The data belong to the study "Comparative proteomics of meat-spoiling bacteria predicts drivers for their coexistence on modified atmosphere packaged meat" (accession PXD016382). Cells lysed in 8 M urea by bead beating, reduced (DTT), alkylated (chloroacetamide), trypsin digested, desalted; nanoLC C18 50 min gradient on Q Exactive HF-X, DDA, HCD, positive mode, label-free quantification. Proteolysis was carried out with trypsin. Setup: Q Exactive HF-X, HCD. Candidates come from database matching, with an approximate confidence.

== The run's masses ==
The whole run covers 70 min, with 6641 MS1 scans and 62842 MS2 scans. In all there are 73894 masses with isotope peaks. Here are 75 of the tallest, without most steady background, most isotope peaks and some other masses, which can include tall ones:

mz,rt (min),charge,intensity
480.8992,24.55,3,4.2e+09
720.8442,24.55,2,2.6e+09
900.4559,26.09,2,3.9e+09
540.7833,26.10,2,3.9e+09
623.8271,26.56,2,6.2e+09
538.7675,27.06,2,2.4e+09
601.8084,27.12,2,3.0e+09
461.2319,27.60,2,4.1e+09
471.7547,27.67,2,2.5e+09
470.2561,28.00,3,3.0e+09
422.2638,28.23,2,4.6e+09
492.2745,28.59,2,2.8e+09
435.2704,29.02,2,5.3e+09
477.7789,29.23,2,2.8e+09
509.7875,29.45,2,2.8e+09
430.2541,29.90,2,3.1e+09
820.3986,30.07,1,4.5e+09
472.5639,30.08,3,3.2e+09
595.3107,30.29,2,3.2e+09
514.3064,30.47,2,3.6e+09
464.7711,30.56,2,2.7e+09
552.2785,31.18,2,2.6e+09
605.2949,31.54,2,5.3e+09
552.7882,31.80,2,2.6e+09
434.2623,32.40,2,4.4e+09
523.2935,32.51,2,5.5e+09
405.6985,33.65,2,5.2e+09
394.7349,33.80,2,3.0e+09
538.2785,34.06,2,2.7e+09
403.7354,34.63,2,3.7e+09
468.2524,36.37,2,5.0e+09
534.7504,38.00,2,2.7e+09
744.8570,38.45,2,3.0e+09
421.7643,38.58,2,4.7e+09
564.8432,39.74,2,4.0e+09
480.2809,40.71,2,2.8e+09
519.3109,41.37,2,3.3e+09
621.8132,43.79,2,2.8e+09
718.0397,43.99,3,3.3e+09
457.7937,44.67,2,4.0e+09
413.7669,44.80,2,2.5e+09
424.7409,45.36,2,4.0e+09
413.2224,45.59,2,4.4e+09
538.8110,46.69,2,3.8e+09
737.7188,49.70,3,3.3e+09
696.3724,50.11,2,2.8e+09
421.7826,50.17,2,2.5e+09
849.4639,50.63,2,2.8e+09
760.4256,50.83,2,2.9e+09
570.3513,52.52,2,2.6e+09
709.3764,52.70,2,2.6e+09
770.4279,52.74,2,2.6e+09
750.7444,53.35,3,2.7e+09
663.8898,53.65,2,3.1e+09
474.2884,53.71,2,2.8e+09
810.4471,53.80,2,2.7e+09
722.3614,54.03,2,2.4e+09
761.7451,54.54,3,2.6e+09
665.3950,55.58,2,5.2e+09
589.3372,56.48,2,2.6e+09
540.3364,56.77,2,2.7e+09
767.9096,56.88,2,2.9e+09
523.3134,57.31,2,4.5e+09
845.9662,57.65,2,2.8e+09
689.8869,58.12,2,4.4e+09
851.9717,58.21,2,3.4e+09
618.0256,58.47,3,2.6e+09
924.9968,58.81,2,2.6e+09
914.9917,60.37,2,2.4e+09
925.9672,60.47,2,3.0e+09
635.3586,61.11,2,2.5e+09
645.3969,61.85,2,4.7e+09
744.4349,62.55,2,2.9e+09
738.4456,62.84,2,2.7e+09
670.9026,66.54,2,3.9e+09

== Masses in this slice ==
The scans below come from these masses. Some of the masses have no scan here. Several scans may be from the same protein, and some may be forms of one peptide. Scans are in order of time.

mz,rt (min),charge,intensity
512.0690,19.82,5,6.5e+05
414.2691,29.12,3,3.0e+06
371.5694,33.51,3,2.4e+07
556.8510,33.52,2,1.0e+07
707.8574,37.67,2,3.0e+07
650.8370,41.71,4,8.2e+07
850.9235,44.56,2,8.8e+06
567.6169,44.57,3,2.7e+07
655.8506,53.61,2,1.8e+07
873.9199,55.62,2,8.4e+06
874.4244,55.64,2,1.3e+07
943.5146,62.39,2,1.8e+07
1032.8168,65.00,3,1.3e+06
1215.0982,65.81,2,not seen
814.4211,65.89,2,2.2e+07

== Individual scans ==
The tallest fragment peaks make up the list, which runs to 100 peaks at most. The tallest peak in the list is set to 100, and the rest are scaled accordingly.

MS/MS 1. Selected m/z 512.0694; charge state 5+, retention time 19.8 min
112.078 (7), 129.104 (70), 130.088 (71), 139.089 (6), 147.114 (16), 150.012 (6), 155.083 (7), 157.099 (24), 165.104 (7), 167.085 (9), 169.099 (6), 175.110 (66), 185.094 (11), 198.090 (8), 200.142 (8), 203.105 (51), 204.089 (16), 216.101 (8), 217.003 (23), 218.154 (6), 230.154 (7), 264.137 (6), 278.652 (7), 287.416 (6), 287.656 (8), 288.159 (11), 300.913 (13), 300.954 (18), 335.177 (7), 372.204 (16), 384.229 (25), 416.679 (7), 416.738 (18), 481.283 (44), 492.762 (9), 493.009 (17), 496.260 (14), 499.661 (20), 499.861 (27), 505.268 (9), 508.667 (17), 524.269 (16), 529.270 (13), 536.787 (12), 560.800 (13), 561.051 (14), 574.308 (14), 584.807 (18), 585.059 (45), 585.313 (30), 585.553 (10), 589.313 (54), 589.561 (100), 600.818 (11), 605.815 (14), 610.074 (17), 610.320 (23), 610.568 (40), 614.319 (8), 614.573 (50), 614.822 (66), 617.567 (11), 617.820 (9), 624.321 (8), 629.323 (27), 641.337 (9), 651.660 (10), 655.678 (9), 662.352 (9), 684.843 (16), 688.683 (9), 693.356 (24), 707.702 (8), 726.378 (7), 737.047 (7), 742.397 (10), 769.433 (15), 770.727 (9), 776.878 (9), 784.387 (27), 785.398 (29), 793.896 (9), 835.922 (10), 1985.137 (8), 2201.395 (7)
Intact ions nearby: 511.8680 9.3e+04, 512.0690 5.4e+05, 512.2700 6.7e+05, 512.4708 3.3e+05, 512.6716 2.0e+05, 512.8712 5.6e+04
ID: not identified

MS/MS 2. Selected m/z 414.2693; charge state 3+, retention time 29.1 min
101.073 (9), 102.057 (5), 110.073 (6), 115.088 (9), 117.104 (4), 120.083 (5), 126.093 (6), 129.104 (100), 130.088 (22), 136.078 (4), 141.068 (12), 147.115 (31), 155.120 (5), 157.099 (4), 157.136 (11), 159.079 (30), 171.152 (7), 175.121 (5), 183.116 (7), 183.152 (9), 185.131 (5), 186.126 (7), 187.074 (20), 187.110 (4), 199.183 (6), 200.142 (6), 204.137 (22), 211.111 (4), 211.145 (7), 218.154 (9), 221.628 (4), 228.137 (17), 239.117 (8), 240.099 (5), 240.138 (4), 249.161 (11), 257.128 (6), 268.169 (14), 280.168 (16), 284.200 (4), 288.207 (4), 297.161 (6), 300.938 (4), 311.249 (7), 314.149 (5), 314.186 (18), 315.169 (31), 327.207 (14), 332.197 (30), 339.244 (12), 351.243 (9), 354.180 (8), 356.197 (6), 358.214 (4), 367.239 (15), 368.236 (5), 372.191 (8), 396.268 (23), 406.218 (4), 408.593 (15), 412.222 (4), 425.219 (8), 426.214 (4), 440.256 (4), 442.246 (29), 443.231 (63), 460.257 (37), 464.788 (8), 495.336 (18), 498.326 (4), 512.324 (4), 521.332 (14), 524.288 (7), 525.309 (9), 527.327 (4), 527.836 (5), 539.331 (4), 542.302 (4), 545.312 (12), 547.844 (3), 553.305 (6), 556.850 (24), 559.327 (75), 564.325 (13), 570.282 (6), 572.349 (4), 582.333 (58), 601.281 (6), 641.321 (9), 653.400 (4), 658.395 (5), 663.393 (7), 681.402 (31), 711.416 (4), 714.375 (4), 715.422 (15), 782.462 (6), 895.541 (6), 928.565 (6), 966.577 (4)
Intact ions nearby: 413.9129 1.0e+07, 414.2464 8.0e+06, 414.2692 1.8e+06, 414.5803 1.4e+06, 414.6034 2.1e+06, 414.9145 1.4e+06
ID: KAITVRPGSLAK
Reliability: good, 90%
Other candidates: none found
Identified fragments:
  147.115 y1+
  218.154 y2+
  572.349 y6+
  928.565 y9+
  464.788 y9++
  521.332 y10++
  556.850 y11++
  200.142 b2+
  512.324 b10++
  547.844 b11++
  129.104 y1-H2O+
  130.088 y1-NH3+
  183.116 b2-NH3+
  396.268 b4-H2O+
  495.336 b5-H2O+
  539.331 b11-NH3++
  408.593 prec-NH3+++
Likely co-fragmented peptide: GEKPLGVVQQGK/3 at m/z 413.91, with b2+ 187.074, y2+ 204.137, b3+ 315.169, y3+ 332.197, b4+ 412.222, y4+ 460.257, b5+ 525.309, y5+ 559.327, b6+ 582.333, y6+ 658.395, b7+ 681.402, y7+ 715.422

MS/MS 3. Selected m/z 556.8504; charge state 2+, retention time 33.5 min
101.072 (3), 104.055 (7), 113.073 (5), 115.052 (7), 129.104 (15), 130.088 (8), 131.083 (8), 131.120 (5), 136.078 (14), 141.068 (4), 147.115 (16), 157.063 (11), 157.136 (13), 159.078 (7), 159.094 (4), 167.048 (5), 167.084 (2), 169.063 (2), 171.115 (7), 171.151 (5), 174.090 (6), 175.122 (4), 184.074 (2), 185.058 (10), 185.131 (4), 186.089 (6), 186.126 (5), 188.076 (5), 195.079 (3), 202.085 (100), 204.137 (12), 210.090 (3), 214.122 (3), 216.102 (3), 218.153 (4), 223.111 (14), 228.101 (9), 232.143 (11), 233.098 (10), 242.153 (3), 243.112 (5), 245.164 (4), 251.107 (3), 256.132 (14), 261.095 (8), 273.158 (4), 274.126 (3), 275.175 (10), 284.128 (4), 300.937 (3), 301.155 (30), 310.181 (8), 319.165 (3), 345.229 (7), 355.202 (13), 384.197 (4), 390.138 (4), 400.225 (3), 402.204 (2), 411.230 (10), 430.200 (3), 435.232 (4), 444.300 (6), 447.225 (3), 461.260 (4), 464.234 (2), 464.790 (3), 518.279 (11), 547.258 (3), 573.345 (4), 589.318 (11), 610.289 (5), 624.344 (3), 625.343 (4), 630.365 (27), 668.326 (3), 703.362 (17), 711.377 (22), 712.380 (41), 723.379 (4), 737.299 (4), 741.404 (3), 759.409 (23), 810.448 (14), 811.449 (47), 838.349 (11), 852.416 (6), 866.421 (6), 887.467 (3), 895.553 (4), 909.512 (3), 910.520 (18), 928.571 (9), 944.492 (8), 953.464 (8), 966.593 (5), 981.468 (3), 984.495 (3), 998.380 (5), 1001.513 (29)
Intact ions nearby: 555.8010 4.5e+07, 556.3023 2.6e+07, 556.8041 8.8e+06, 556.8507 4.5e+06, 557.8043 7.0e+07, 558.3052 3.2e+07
Compared with scan 2, the neutral mass is about 128.10 Da lighter. The peaks in common include that scan's y1+, y2+, y9+ and y9++.
ID: AITVRPGSLAK
Reliability: good, 90%
Other candidates: none found
Identified fragments:
  147.115 y1+
  218.153 y2+
  928.571 y9+
  464.790 y9++
  185.131 b2+
  895.553 b9+
  966.593 b10+
  129.104 y1-H2O+
  130.088 y1-NH3+
  157.136 a2+

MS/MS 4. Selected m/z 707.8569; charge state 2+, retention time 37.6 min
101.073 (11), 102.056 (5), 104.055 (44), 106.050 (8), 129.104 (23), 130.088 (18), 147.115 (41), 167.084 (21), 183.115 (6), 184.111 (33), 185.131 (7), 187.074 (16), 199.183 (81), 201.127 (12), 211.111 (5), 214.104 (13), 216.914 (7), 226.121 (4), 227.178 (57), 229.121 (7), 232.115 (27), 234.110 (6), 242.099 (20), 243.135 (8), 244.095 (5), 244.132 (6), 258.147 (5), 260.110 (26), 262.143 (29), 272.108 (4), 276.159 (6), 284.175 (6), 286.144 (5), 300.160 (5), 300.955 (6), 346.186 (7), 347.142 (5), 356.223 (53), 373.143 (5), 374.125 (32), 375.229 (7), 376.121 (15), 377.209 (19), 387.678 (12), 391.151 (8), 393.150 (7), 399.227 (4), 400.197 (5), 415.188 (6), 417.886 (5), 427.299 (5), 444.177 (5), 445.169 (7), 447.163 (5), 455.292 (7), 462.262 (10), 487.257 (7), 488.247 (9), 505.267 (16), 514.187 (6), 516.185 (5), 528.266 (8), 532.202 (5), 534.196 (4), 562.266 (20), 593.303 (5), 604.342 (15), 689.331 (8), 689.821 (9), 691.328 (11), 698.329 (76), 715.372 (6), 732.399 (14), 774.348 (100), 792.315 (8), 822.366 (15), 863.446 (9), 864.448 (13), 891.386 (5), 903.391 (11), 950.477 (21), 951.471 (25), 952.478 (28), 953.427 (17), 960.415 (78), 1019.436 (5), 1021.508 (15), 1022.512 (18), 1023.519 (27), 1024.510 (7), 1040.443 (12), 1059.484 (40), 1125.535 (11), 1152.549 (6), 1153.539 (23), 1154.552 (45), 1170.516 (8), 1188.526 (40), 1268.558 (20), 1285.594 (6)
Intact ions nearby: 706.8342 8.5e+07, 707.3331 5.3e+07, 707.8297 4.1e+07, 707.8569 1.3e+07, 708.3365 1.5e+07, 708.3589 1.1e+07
ID: LIEVGEPDSEGNR
Reliability: firm, 99%
Other candidates: none found
Identified fragments:
  346.186 y3+
  562.266 y5+
  774.348 y7+
  387.678 y7++
  903.391 y8+
  960.415 y9+
  1059.484 y10+
  1188.526 y11+
  227.178 b2+
  356.223 b3+
  455.292 b4+
  1170.516 y11-H2O+
  199.183 a2+
  427.299 a4+
  286.144 internal EVG
  399.227 internal IEVG
  415.188 internal EVGE
  102.056 immonium E
Likely co-fragmented peptide: QMMASMQVQTEK/2 at m/z 706.33, with y1+ 147.115, b2+ 260.110, y2+ 276.159, y3+ 377.209, b3+ 391.151, y4+ 505.267, y5+ 604.342, y6+ 732.399, y7+ 863.446, y8+ 950.477, y9+ 1021.508, y10+ 1152.549

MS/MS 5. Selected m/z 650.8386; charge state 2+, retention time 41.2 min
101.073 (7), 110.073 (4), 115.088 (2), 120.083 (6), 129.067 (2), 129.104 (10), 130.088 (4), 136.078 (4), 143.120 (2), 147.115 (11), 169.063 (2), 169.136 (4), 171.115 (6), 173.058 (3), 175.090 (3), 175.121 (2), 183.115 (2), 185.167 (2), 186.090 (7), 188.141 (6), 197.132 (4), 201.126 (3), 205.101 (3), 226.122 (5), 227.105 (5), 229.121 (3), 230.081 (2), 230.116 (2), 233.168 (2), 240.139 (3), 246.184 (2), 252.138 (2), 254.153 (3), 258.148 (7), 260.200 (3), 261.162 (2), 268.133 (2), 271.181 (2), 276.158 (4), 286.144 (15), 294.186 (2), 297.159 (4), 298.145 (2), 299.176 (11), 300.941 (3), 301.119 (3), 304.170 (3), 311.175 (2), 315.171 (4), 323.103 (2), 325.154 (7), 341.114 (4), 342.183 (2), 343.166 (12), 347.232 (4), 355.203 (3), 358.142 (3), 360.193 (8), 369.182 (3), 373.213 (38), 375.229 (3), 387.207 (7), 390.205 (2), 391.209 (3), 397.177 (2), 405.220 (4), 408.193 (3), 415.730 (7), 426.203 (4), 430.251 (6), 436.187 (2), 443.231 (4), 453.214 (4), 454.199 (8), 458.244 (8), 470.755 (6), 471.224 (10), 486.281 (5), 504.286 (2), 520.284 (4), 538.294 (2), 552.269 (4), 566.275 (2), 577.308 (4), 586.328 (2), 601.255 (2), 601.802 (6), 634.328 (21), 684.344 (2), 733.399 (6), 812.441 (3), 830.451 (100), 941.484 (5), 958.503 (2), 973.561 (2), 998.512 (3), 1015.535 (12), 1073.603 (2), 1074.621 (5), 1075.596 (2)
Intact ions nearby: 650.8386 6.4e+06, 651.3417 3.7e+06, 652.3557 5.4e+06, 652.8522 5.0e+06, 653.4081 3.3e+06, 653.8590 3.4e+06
ID: GDLGQPVGGFPEK
Reliability: firm, 99%
Other candidates: none found
Identified fragments:
  147.115 y1+
  276.158 y2+
  373.213 y3+
  520.284 y4+
  577.308 y5+
  634.328 y6+
  733.399 y7+
  830.451 y8+
  415.730 y8++
  1015.535 y10+
  173.058 b2+
  286.144 b3+
  343.166 b4+
  471.224 b5+
  129.104 y1-H2O+
  130.088 y1-NH3+
  355.203 y3-H2O+
  812.441 y8-H2O+
  941.484 y9-NH3+
  470.755 y9-H2O++
  998.512 y10-NH3+
  268.133 b3-H2O+
  325.154 b4-H2O+
  453.214 b5-H2O+
  454.199 b5-NH3+
  258.148 a3+
  315.171 a4+
  443.231 a5+
  143.120 internal LG-CO
  169.136 internal PV-CO
  171.115 internal LG
  186.090 internal GQ
  197.132 internal PV
  201.126 internal DL-CO
  205.101 internal GF
  226.122 internal QP
  227.105 internal PE
  229.121 internal DL
  254.153 internal PVG
  299.176 internal LGQ
  311.175 internal PVGG
  458.244 internal PVGGF
  101.073 immonium Q
  120.083 immonium F

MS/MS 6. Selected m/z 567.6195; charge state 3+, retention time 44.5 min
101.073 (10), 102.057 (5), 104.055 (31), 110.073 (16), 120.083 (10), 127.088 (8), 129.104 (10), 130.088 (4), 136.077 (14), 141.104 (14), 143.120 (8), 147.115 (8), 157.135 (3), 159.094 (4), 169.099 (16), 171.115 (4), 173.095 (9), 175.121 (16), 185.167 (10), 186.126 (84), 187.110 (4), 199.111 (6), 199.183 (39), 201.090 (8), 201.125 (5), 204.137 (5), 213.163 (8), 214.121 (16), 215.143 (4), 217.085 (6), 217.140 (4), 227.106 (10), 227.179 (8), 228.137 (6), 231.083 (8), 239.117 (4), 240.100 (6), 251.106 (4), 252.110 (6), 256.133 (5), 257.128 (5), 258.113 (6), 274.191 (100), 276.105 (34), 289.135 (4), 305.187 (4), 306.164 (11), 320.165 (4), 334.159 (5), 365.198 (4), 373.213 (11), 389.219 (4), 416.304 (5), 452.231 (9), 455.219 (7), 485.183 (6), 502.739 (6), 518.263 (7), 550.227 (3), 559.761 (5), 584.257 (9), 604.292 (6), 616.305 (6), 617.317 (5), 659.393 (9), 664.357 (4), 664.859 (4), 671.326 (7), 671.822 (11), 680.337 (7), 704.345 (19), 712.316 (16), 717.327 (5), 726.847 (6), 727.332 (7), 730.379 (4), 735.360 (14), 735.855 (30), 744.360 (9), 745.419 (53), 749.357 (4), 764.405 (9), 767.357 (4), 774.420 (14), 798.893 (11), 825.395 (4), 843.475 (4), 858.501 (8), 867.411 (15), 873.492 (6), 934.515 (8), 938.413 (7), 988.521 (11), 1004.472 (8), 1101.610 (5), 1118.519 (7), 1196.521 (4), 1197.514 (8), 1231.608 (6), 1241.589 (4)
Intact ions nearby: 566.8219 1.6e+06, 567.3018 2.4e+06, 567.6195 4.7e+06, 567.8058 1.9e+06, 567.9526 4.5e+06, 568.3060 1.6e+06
ID: NVQQLNHYWEDVR
Reliability: firm, 99%
Other candidates: none found
Identified fragments:
  175.121 y1+
  274.191 y2+
  389.219 y3+
  518.263 y4+
  704.345 y5+
  867.411 y6+
  1004.472 y7+
  502.739 y7++
  1118.519 y8+
  559.761 y8++
  1231.608 y9+
  616.305 y9++
  680.337 y10++
  744.360 y11++
  214.121 b2+
  671.326 y10-H2O++
  671.822 y10-NH3++
  735.360 y11-H2O++
  735.855 y11-NH3++
  452.231 b4-H2O+
  186.126 a2+
  365.198 internal LNH
  101.073 immonium Q
  102.057 immonium E
  110.073 immonium H
  136.077 immonium Y
  159.094 immonium W
Likely co-fragmented peptide: IISEMHVQPEIDVDNEIRK/4 at m/z 567.05, with y1+ 147.115, b2+ 227.179, y3+ 416.304, y5+ 659.393, y6+ 774.420, y7+ 873.492, y8+ 988.521, y9+ 1101.610

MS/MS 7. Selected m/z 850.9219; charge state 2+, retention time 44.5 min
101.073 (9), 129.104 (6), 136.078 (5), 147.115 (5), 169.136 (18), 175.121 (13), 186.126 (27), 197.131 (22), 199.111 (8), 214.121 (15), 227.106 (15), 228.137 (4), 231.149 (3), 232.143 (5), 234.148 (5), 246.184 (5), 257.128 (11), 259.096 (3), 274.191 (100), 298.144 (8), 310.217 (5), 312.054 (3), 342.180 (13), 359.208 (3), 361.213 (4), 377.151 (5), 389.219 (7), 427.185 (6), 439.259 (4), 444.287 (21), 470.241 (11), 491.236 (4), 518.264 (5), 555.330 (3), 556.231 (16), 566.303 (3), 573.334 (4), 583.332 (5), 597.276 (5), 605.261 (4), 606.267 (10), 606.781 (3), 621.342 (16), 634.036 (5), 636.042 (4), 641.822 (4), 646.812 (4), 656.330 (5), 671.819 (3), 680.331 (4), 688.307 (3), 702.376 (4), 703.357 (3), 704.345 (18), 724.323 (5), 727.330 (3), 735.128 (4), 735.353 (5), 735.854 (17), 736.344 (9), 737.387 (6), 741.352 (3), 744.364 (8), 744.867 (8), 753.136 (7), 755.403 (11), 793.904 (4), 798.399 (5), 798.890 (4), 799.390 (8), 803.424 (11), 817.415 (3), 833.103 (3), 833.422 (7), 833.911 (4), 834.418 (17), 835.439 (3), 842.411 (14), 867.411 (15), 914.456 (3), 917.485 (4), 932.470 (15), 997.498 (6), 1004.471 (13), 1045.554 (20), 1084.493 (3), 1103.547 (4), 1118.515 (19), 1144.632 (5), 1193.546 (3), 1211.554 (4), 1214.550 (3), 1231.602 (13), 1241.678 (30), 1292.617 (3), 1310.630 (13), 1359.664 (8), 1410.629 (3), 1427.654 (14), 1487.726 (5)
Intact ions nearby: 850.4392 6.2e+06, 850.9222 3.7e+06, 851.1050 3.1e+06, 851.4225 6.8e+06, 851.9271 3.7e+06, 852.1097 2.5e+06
Same neutral mass as scan 6, in a different charge state and at about the same time. Shared peaks include that scan's y4+, y5+, y6+, y7+, y8+, y9+, y10++ and y11++.
ID: NVQQLNHYWEDVR
Reliability: firm, 99%
Other candidates: none found
Identified fragments:
  175.121 y1+
  274.191 y2+
  389.219 y3+
  518.264 y4+
  704.345 y5+
  867.411 y6+
  1004.471 y7+
  1118.515 y8+
  1231.602 y9+
  1359.664 y10+
  680.331 y10++
  1487.726 y11+
  744.364 y11++
  793.904 y12++
  214.121 b2+
  342.180 b3+
  470.241 b4+
  583.332 b5+
  997.498 b8+
  1427.654 b11+
  671.819 y10-NH3++
  735.353 y11-H2O++
  735.854 y11-NH3++
  566.303 b5-NH3+
  1410.629 b11-NH3+
  186.126 a2+
  555.330 a5+
  842.411 prec-NH3++
  228.137 internal VQ
  257.128 internal QQ
  101.073 immonium Q
  136.078 immonium Y
  744.867 y11++ 13C

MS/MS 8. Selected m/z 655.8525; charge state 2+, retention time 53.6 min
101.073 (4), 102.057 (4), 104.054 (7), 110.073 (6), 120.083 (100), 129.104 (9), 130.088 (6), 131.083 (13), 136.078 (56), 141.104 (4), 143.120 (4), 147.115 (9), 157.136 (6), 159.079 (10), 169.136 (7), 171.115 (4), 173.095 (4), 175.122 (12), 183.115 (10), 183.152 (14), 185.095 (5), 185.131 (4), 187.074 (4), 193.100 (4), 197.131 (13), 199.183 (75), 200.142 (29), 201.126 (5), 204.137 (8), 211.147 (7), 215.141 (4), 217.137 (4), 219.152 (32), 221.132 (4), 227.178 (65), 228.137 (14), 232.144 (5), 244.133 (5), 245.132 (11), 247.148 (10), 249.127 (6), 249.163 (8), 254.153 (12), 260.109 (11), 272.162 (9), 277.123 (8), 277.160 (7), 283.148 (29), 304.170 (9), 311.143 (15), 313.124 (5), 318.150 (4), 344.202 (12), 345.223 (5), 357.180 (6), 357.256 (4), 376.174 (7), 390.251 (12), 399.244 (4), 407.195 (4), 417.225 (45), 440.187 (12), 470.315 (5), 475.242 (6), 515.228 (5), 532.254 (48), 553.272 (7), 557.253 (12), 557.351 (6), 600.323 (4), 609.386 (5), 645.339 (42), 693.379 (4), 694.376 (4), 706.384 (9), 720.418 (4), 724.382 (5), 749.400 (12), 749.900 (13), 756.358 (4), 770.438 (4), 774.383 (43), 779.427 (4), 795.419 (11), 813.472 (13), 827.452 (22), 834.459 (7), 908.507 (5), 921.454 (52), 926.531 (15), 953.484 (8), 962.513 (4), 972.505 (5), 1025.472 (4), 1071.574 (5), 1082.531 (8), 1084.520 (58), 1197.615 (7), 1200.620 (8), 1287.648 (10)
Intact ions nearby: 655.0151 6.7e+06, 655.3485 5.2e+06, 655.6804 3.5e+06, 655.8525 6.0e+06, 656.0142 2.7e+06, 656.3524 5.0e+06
ID: ILYFELN(+0.98)GQGR
Reliability: fair, 80%
Other candidates: IIYFELN(+0.98)GQGR - speculative, 15%
Identified fragments (top candidate):
  175.122 y1+
  232.144 y2+
  417.225 y4+
  532.254 y5+
  645.339 y6+
  774.383 y7+
  921.454 y8+
  1084.520 y9+
  1197.615 y10+
  227.178 b2+
  515.228 y5-NH3+
  199.183 a2+
  249.127 internal FE-CO
  249.163 internal LY-CO
  277.123 internal FE
  277.160 internal LY
  283.148 internal YF-CO
  311.143 internal YF
  440.187 internal YFE
  553.272 internal LYFE
  101.073 immonium Q
  102.057 immonium E
  120.083 immonium F
  136.078 immonium Y

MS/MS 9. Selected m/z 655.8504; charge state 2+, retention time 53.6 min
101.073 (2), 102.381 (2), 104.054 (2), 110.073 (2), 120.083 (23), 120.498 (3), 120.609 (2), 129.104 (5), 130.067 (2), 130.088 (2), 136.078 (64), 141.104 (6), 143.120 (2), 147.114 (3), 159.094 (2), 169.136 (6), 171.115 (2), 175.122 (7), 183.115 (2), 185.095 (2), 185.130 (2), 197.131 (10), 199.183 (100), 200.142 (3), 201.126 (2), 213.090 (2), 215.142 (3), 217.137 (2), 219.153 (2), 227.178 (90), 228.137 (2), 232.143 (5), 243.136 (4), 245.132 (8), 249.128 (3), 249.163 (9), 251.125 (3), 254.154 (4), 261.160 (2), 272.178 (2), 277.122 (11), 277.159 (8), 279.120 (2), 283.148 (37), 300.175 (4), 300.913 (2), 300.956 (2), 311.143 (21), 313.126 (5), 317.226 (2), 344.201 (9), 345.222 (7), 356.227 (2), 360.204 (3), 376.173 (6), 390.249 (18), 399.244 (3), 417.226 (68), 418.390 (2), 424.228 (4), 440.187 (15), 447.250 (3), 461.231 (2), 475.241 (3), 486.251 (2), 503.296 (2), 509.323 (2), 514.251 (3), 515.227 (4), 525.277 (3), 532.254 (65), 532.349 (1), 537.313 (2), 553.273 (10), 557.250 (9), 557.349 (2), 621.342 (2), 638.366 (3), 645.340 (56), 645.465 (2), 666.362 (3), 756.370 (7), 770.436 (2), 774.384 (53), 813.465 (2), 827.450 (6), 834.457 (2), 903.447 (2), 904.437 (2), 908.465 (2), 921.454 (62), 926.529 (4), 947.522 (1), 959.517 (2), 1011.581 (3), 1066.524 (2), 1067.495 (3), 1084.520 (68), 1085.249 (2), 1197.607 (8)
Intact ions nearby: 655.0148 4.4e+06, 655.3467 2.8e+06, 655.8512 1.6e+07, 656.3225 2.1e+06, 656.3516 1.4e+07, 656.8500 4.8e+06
ID: ILYFELN(+0.98)GQGR
Reliability: fair, 80%
Other candidates: IIYFELN(+0.98)GQGR - speculative, 15%
Identified fragments (top candidate):
  175.122 y1+
  232.143 y2+
  360.204 y3+
  417.226 y4+
  532.254 y5+
  645.340 y6+
  774.384 y7+
  921.454 y8+
  461.231 y8++
  1084.520 y9+
  1197.607 y10+
  227.178 b2+
  537.313 b4+
  666.362 b5+
  515.227 y5-NH3+
  756.370 y7-H2O+
  903.447 y8-H2O+
  1067.495 y9-NH3+
  199.183 a2+
  509.323 a4+
  638.366 a5+
  215.142 internal EL-CO
  243.136 internal EL
  249.128 internal FE-CO
  249.163 internal LY-CO
  277.122 internal FE
  277.159 internal LY
  283.148 internal YF-CO
  311.143 internal YF
  424.228 internal LYF
  440.187 internal YFE
  553.273 internal LYFE
  101.073 immonium Q
  120.083 immonium F
  136.078 immonium Y

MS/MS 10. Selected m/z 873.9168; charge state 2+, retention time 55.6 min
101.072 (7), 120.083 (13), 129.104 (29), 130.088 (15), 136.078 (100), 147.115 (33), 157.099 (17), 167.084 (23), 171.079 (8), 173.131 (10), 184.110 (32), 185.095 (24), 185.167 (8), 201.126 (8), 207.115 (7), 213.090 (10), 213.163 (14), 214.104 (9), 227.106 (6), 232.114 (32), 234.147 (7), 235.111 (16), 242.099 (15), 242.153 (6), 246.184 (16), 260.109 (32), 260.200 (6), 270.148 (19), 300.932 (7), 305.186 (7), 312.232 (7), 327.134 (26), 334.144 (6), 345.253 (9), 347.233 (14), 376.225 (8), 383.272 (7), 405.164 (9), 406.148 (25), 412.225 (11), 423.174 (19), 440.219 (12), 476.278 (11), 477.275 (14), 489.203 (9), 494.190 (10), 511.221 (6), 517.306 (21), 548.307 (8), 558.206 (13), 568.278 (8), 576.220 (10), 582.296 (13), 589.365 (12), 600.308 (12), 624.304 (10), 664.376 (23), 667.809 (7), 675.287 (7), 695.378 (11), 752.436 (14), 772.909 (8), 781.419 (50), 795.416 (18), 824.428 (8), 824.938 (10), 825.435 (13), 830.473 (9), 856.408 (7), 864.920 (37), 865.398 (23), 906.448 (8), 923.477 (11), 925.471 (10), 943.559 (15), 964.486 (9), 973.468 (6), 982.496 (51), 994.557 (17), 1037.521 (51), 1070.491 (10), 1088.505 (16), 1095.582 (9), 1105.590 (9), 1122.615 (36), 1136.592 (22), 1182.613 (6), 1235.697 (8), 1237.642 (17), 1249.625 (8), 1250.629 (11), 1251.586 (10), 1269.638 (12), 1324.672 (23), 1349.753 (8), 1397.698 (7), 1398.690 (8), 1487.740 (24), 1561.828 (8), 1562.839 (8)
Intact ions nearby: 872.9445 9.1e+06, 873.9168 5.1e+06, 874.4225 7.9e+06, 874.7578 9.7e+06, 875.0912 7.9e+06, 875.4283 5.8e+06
ID: QMYSTVNQMFGDVVK
Reliability: good, 90%
Other candidates: none found
Identified fragments:
  147.115 y1+
  246.184 y2+
  345.253 y3+
  517.306 y5+
  664.376 y6+
  795.416 y7+
  923.477 y8+
  1037.521 y9+
  1136.592 y10+
  1237.642 y11+
  1324.672 y12+
  1487.740 y13+
  260.109 b2+
  423.174 b3+
  129.104 y1-H2O+
  130.088 y1-NH3+
  906.448 y8-NH3+
  242.099 b2-H2O+
  405.164 b3-H2O+
  406.148 b3-NH3+
  101.072 a1+
  232.114 a2+
  864.920 prec-H2O++
  120.083 immonium F
  136.078 immonium Y
Likely co-fragmented peptide: EDGGKLPEFDYTSSLGTEFATAASK/3 at m/z 874.42, with y2+ 234.147, y3+ 305.186, y4+ 376.225, y5+ 477.275, y6+ 548.307, b6+ 600.308, y7+ 695.378, y8+ 824.428, y9+ 925.471, y10+ 982.496, b10+ 1088.505, y11+ 1095.582, y12+ 1182.613

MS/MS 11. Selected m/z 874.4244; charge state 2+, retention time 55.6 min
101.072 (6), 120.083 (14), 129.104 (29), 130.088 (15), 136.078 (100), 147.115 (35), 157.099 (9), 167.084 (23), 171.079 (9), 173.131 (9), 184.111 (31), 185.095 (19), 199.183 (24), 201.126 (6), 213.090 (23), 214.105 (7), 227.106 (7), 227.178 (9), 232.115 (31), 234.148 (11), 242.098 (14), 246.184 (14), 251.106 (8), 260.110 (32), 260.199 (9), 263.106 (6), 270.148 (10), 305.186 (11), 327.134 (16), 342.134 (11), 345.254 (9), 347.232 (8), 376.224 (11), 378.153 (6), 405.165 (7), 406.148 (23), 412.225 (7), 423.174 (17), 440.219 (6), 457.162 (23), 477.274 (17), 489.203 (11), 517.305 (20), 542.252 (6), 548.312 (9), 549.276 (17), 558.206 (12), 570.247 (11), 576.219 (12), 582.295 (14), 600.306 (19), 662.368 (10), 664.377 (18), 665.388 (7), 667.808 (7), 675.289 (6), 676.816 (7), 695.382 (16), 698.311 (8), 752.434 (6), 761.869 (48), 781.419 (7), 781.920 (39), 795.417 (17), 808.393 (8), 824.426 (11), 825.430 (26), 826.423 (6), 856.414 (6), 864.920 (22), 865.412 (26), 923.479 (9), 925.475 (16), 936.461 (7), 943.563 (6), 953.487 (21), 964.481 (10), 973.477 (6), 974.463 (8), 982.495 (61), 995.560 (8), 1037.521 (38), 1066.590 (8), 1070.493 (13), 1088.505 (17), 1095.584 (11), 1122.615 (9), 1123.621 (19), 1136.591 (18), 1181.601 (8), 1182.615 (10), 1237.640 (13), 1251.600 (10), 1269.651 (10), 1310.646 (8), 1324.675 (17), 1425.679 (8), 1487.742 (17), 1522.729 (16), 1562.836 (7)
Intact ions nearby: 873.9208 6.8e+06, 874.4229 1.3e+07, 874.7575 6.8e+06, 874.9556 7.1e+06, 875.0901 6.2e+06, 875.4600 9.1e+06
ID: QMYSTVNQMFGDVVK isolated at M+1
Reliability: firm, 99%
Other candidates: none found
Identified fragments:
  147.115 y1+
  246.184 y2+
  345.254 y3+
  517.305 y5+
  664.377 y6+
  795.417 y7+
  923.479 y8+
  1037.521 y9+
  1136.591 y10+
  1237.640 y11+
  1324.675 y12+
  1487.742 y13+
  260.110 b2+
  423.174 b3+
  129.104 y1-H2O+
  130.088 y1-NH3+
  242.098 b2-H2O+
  405.165 b3-H2O+
  406.148 b3-NH3+
  101.072 a1+
  232.115 a2+
  864.920 prec-H2O++
  865.412 prec-NH3++
  120.083 immonium F
  136.078 immonium Y

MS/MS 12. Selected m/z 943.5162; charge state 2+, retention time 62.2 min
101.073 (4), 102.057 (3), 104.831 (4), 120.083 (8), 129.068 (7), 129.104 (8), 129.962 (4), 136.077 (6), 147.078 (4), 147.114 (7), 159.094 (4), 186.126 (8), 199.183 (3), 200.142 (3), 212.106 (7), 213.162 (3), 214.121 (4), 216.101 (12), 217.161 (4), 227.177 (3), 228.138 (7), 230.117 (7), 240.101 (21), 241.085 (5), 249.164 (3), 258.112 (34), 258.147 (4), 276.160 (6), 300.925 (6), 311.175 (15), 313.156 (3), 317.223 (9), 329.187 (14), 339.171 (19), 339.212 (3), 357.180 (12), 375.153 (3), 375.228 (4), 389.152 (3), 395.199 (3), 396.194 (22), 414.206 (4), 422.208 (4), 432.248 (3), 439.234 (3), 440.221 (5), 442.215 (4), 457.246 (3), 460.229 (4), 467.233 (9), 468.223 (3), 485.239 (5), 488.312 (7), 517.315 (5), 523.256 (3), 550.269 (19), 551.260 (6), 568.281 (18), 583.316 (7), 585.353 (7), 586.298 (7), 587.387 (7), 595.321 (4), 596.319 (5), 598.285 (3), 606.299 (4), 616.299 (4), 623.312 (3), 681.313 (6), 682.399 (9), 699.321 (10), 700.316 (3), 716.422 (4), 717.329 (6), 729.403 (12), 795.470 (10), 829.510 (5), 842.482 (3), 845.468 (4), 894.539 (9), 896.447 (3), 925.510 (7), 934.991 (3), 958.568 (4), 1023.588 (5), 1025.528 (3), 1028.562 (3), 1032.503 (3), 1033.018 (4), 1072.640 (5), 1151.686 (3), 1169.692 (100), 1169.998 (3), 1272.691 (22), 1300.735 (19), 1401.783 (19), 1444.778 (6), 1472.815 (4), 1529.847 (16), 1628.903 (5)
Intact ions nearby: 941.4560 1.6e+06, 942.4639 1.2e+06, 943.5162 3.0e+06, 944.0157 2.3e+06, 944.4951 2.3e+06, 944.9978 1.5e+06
ID: EQVGATMPGSVLEVLVEK
Reliability: firm, 99%
Other candidates: none found
Identified fragments:
  147.114 y1+
  276.160 y2+
  375.228 y3+
  488.312 y4+
  587.387 y5+
  716.422 y6+
  829.510 y7+
  1072.640 y10+
  1169.692 y11+
  585.353 y11++
  1300.735 y12+
  1401.783 y13+
  1472.815 y14+
  1529.847 y15+
  1628.903 y16+
  258.112 b2+
  357.180 b3+
  414.206 b4+
  485.239 b5+
  586.298 b6+
  717.329 b7+
  129.104 y1-H2O+
  258.147 y2-H2O+
  1151.686 y11-H2O+
  240.101 b2-H2O+
  241.085 b2-NH3+
  339.171 b3-H2O+
  396.194 b4-H2O+
  467.233 b5-H2O+
  468.223 b5-NH3+
  568.281 b6-H2O+
  699.321 b7-H2O+
  700.316 b7-NH3+
  102.057 a1+
  230.117 a2+
  329.187 a3+
  457.246 a5+
  934.991 prec-NH3++
  129.068 internal GA
  200.142 internal QV-CO
  213.162 internal VL
  228.138 internal QV
  583.316 internal PGSVLE
  101.073 immonium Q

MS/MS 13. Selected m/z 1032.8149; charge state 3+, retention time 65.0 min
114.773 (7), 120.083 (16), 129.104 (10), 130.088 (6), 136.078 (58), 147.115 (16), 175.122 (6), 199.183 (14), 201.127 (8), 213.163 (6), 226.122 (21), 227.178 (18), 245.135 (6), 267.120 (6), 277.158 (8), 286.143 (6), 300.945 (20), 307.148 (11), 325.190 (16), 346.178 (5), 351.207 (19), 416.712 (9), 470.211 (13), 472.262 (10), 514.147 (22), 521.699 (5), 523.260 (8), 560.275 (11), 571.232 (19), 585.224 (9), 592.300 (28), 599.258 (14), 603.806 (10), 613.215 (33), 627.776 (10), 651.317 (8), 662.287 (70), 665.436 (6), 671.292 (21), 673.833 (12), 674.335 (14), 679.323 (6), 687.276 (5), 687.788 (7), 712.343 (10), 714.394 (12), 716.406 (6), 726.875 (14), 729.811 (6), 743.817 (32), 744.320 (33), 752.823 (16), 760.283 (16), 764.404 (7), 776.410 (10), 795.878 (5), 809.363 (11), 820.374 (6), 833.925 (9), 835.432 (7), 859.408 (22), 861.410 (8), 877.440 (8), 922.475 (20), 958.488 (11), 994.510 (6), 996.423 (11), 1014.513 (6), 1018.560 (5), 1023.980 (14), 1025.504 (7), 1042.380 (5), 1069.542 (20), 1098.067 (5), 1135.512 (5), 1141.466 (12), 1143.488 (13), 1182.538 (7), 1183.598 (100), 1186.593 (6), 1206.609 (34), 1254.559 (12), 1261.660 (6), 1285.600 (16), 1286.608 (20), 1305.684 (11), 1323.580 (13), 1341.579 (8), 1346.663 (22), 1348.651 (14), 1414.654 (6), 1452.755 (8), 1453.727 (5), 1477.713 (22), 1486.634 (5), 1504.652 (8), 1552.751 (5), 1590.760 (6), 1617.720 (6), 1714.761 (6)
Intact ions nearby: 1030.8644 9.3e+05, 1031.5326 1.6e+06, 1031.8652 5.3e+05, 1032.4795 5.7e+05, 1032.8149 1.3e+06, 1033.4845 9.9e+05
ID: M(+15.99)GEEPTHEDVLSYIMYPQVFLEYC(+57.02)K isolated at M+2
Reliability: firm, 98%
Other candidates: none found
Identified fragments:
  147.115 y1+
  307.148 y2+
  470.211 y3+
  599.258 y4+
  712.343 y5+
  859.408 y6+
  958.488 y7+
  1183.598 y9+
  592.300 y9++
  1346.663 y10+
  673.833 y10++
  1477.713 y11+
  1590.760 y12+
  877.440 y13++
  1042.380 b9+
  521.699 b9++
  1141.466 b10+
  571.232 b10++
  1254.559 b11+
  627.776 b11++
  1341.579 b12+
  671.292 b12++
  1504.652 b13+
  752.823 b13++
  1617.720 b14+
  809.363 b14++
  129.104 y1-H2O+
  130.088 y1-NH3+
  1323.580 b12-H2O+
  662.287 b12-H2O++
  1486.634 b13-H2O+
  743.817 b13-H2O++
  201.127 internal LS
  213.163 internal VL
  226.122 internal PQ
  245.135 internal IM
  277.158 internal YI
  325.190 internal PQV
  472.262 internal PQVF
  714.394 internal PQVFLE
  120.083 immonium F
  136.078 immonium Y
  674.335 y10++ 13C
  744.320 b13-H2O++ 13C

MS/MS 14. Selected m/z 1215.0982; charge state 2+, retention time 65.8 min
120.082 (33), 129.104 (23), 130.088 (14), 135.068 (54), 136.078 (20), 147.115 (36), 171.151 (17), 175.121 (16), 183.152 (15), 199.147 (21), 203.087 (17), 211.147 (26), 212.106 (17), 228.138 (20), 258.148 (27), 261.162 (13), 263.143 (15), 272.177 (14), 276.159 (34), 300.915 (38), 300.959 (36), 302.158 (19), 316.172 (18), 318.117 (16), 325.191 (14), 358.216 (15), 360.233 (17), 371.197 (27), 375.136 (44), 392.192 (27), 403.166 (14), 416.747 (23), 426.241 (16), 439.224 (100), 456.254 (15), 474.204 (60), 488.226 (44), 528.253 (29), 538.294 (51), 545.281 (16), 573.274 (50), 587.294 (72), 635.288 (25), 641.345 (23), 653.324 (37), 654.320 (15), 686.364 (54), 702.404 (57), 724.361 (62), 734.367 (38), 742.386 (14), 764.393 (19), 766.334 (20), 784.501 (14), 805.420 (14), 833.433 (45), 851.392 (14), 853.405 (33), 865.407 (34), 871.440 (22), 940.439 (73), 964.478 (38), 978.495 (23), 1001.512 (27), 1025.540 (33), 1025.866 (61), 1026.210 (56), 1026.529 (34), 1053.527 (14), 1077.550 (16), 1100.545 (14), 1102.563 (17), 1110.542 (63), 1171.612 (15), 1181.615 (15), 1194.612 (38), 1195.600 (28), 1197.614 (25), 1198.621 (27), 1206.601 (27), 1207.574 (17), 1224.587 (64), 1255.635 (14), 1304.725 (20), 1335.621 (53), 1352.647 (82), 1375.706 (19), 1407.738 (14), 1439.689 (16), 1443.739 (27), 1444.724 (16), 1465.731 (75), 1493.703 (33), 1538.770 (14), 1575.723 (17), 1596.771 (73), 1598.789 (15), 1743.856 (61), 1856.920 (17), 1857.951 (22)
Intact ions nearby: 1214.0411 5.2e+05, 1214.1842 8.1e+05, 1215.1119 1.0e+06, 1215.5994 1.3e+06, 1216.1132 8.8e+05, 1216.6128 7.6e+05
ID: VVGDMALFMIQNGLSEADVYEK
Reliability: good, 90%
Other candidates: none found
Identified fragments:
  147.115 y1+
  276.159 y2+
  439.224 y3+
  538.294 y4+
  653.324 y5+
  724.361 y6+
  853.405 y7+
  940.439 y8+
  1053.527 y9+
  1110.542 y10+
  1224.587 y11+
  1352.647 y12+
  1465.731 y13+
  1596.771 y14+
  1743.856 y15+
  1856.920 y16+
  199.147 b2+
  371.197 b4+
  573.274 b6+
  686.364 b7+
  833.433 b8+
  964.478 b9+
  1077.550 b10+
  129.104 y1-H2O+
  130.088 y1-NH3+
  258.148 y2-H2O+
  1207.574 y11-NH3+
  1335.621 y12-NH3+
  171.151 a2+
  545.281 a6+
  1206.601 prec-NH3++
  203.087 internal MA
  261.162 internal LF
  263.143 internal VY
  316.172 internal MAL
  318.117 internal DMA
  375.136 internal GDMA
  403.166 internal VGDM
  120.082 immonium F
  136.078 immonium Y

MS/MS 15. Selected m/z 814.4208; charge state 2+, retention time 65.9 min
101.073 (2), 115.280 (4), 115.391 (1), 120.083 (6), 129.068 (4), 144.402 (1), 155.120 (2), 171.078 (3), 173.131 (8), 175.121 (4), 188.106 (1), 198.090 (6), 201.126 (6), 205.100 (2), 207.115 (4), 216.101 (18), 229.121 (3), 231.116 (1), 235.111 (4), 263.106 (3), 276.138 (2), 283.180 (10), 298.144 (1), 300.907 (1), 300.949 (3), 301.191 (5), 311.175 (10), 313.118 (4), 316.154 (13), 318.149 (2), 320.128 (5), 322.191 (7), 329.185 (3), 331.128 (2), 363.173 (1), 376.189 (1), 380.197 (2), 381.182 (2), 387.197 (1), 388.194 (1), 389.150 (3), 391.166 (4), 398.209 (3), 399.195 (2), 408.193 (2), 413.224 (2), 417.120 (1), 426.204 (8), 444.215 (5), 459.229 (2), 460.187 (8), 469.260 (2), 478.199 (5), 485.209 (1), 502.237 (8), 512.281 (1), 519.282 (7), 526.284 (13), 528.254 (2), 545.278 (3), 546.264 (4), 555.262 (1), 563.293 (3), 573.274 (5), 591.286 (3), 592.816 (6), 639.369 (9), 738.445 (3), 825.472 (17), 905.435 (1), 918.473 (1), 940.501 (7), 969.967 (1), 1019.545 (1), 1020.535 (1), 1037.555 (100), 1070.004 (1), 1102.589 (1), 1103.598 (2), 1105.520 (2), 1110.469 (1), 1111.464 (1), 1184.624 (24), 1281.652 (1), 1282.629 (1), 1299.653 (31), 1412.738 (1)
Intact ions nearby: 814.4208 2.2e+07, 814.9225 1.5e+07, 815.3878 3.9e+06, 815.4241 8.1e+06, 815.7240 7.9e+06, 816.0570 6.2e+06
ID: GASIDFPDSVIGFFR
Reliability: firm, 99%
Other candidates: none found
Identified fragments:
  175.121 y1+
  322.191 y2+
  469.260 y3+
  526.284 y4+
  639.369 y5+
  738.445 y6+
  825.472 y7+
  940.501 y8+
  1037.555 y9+
  519.282 y9++
  1184.624 y10+
  592.816 y10++
  1299.653 y11+
  1412.738 y12+
  129.068 b2+
  216.101 b3+
  329.185 b4+
  444.215 b5+
  591.286 b6+
  1019.545 y9-H2O+
  1020.535 y9-NH3+
  1281.652 y11-H2O+
  1282.629 y11-NH3+
  198.090 b3-H2O+
  311.175 b4-H2O+
  426.204 b5-H2O+
  573.274 b6-H2O+
  101.073 a2+
  188.106 a3+
  301.191 a4+
  563.293 a6+
  173.131 internal SI-CO
  201.126 internal SI
  205.100 internal GF
  229.121 internal ID
  235.111 internal DF-CO
  263.106 internal DF
  298.144 internal SID-H2O
  316.154 internal SID
  376.189 internal IDF
  399.195 internal PDSV
  512.281 internal PDSVI
  120.083 immonium F

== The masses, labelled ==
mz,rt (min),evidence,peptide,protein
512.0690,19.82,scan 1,not assigned,-
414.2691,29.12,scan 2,KAITVRPGSLAK,Pyruvate carboxylase (A0AAW9K6R5)
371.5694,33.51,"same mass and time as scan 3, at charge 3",AITVRPGSLAK,Pyruvate carboxylase (A0AAW9K6R5)
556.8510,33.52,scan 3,AITVRPGSLAK,Pyruvate carboxylase (A0AAW9K6R5)
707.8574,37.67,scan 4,LIEVGEPDSEGNR,Pyruvate carboxylase (A0AAW9K6R5)
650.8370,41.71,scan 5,GDLGQPVGGFPEK,Pyruvate carboxylase (A0AAW9K6R5)
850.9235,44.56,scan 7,NVQQLNHYWEDVR,Pyruvate carboxylase (A0AAW9K6R5)
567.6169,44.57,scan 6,NVQQLNHYWEDVR,Pyruvate carboxylase (A0AAW9K6R5)
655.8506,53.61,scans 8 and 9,ILYFELN(+0.98)GQGR (I or L uncertain),Pyruvate carboxylase (A0AAW9K6R5)
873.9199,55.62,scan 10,QMYSTVNQMFGDVVK,Pyruvate carboxylase (A0AAW9K6R5)
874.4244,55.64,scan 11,QMYSTVNQMFGDVVK isolated at M+1,Pyruvate carboxylase (A0AAW9K6R5)
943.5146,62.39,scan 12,EQVGATMPGSVLEVLVEK,Pyruvate carboxylase (A0AAW9K6R5)
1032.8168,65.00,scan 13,M(+15.99)GEEPTHEDVLSYIMYPQVFLEYC(+57.02)K isolated at M+2,Pyruvate carboxylase (A0AAW9K6R5)
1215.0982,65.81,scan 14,VVGDMALFMIQNGLSEADVYEK,Pyruvate carboxylase (A0AAW9K6R5)
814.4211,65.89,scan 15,GASIDFPDSVIGFFR,Pyruvate carboxylase (A0AAW9K6R5)

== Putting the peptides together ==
- Scans 2, 3, 4, 5, 6, 7, 8, 9, 10, 11, 12, 13, 14 and 15: 11 peptides of Pyruvate carboxylase (RAK27_16805, A0AAW9K6R5). These scans cover residues 795-807, 855-869, 876-925, 935-946, 961-985, 1025-1048 and 1073-1090 of its 1143 residues.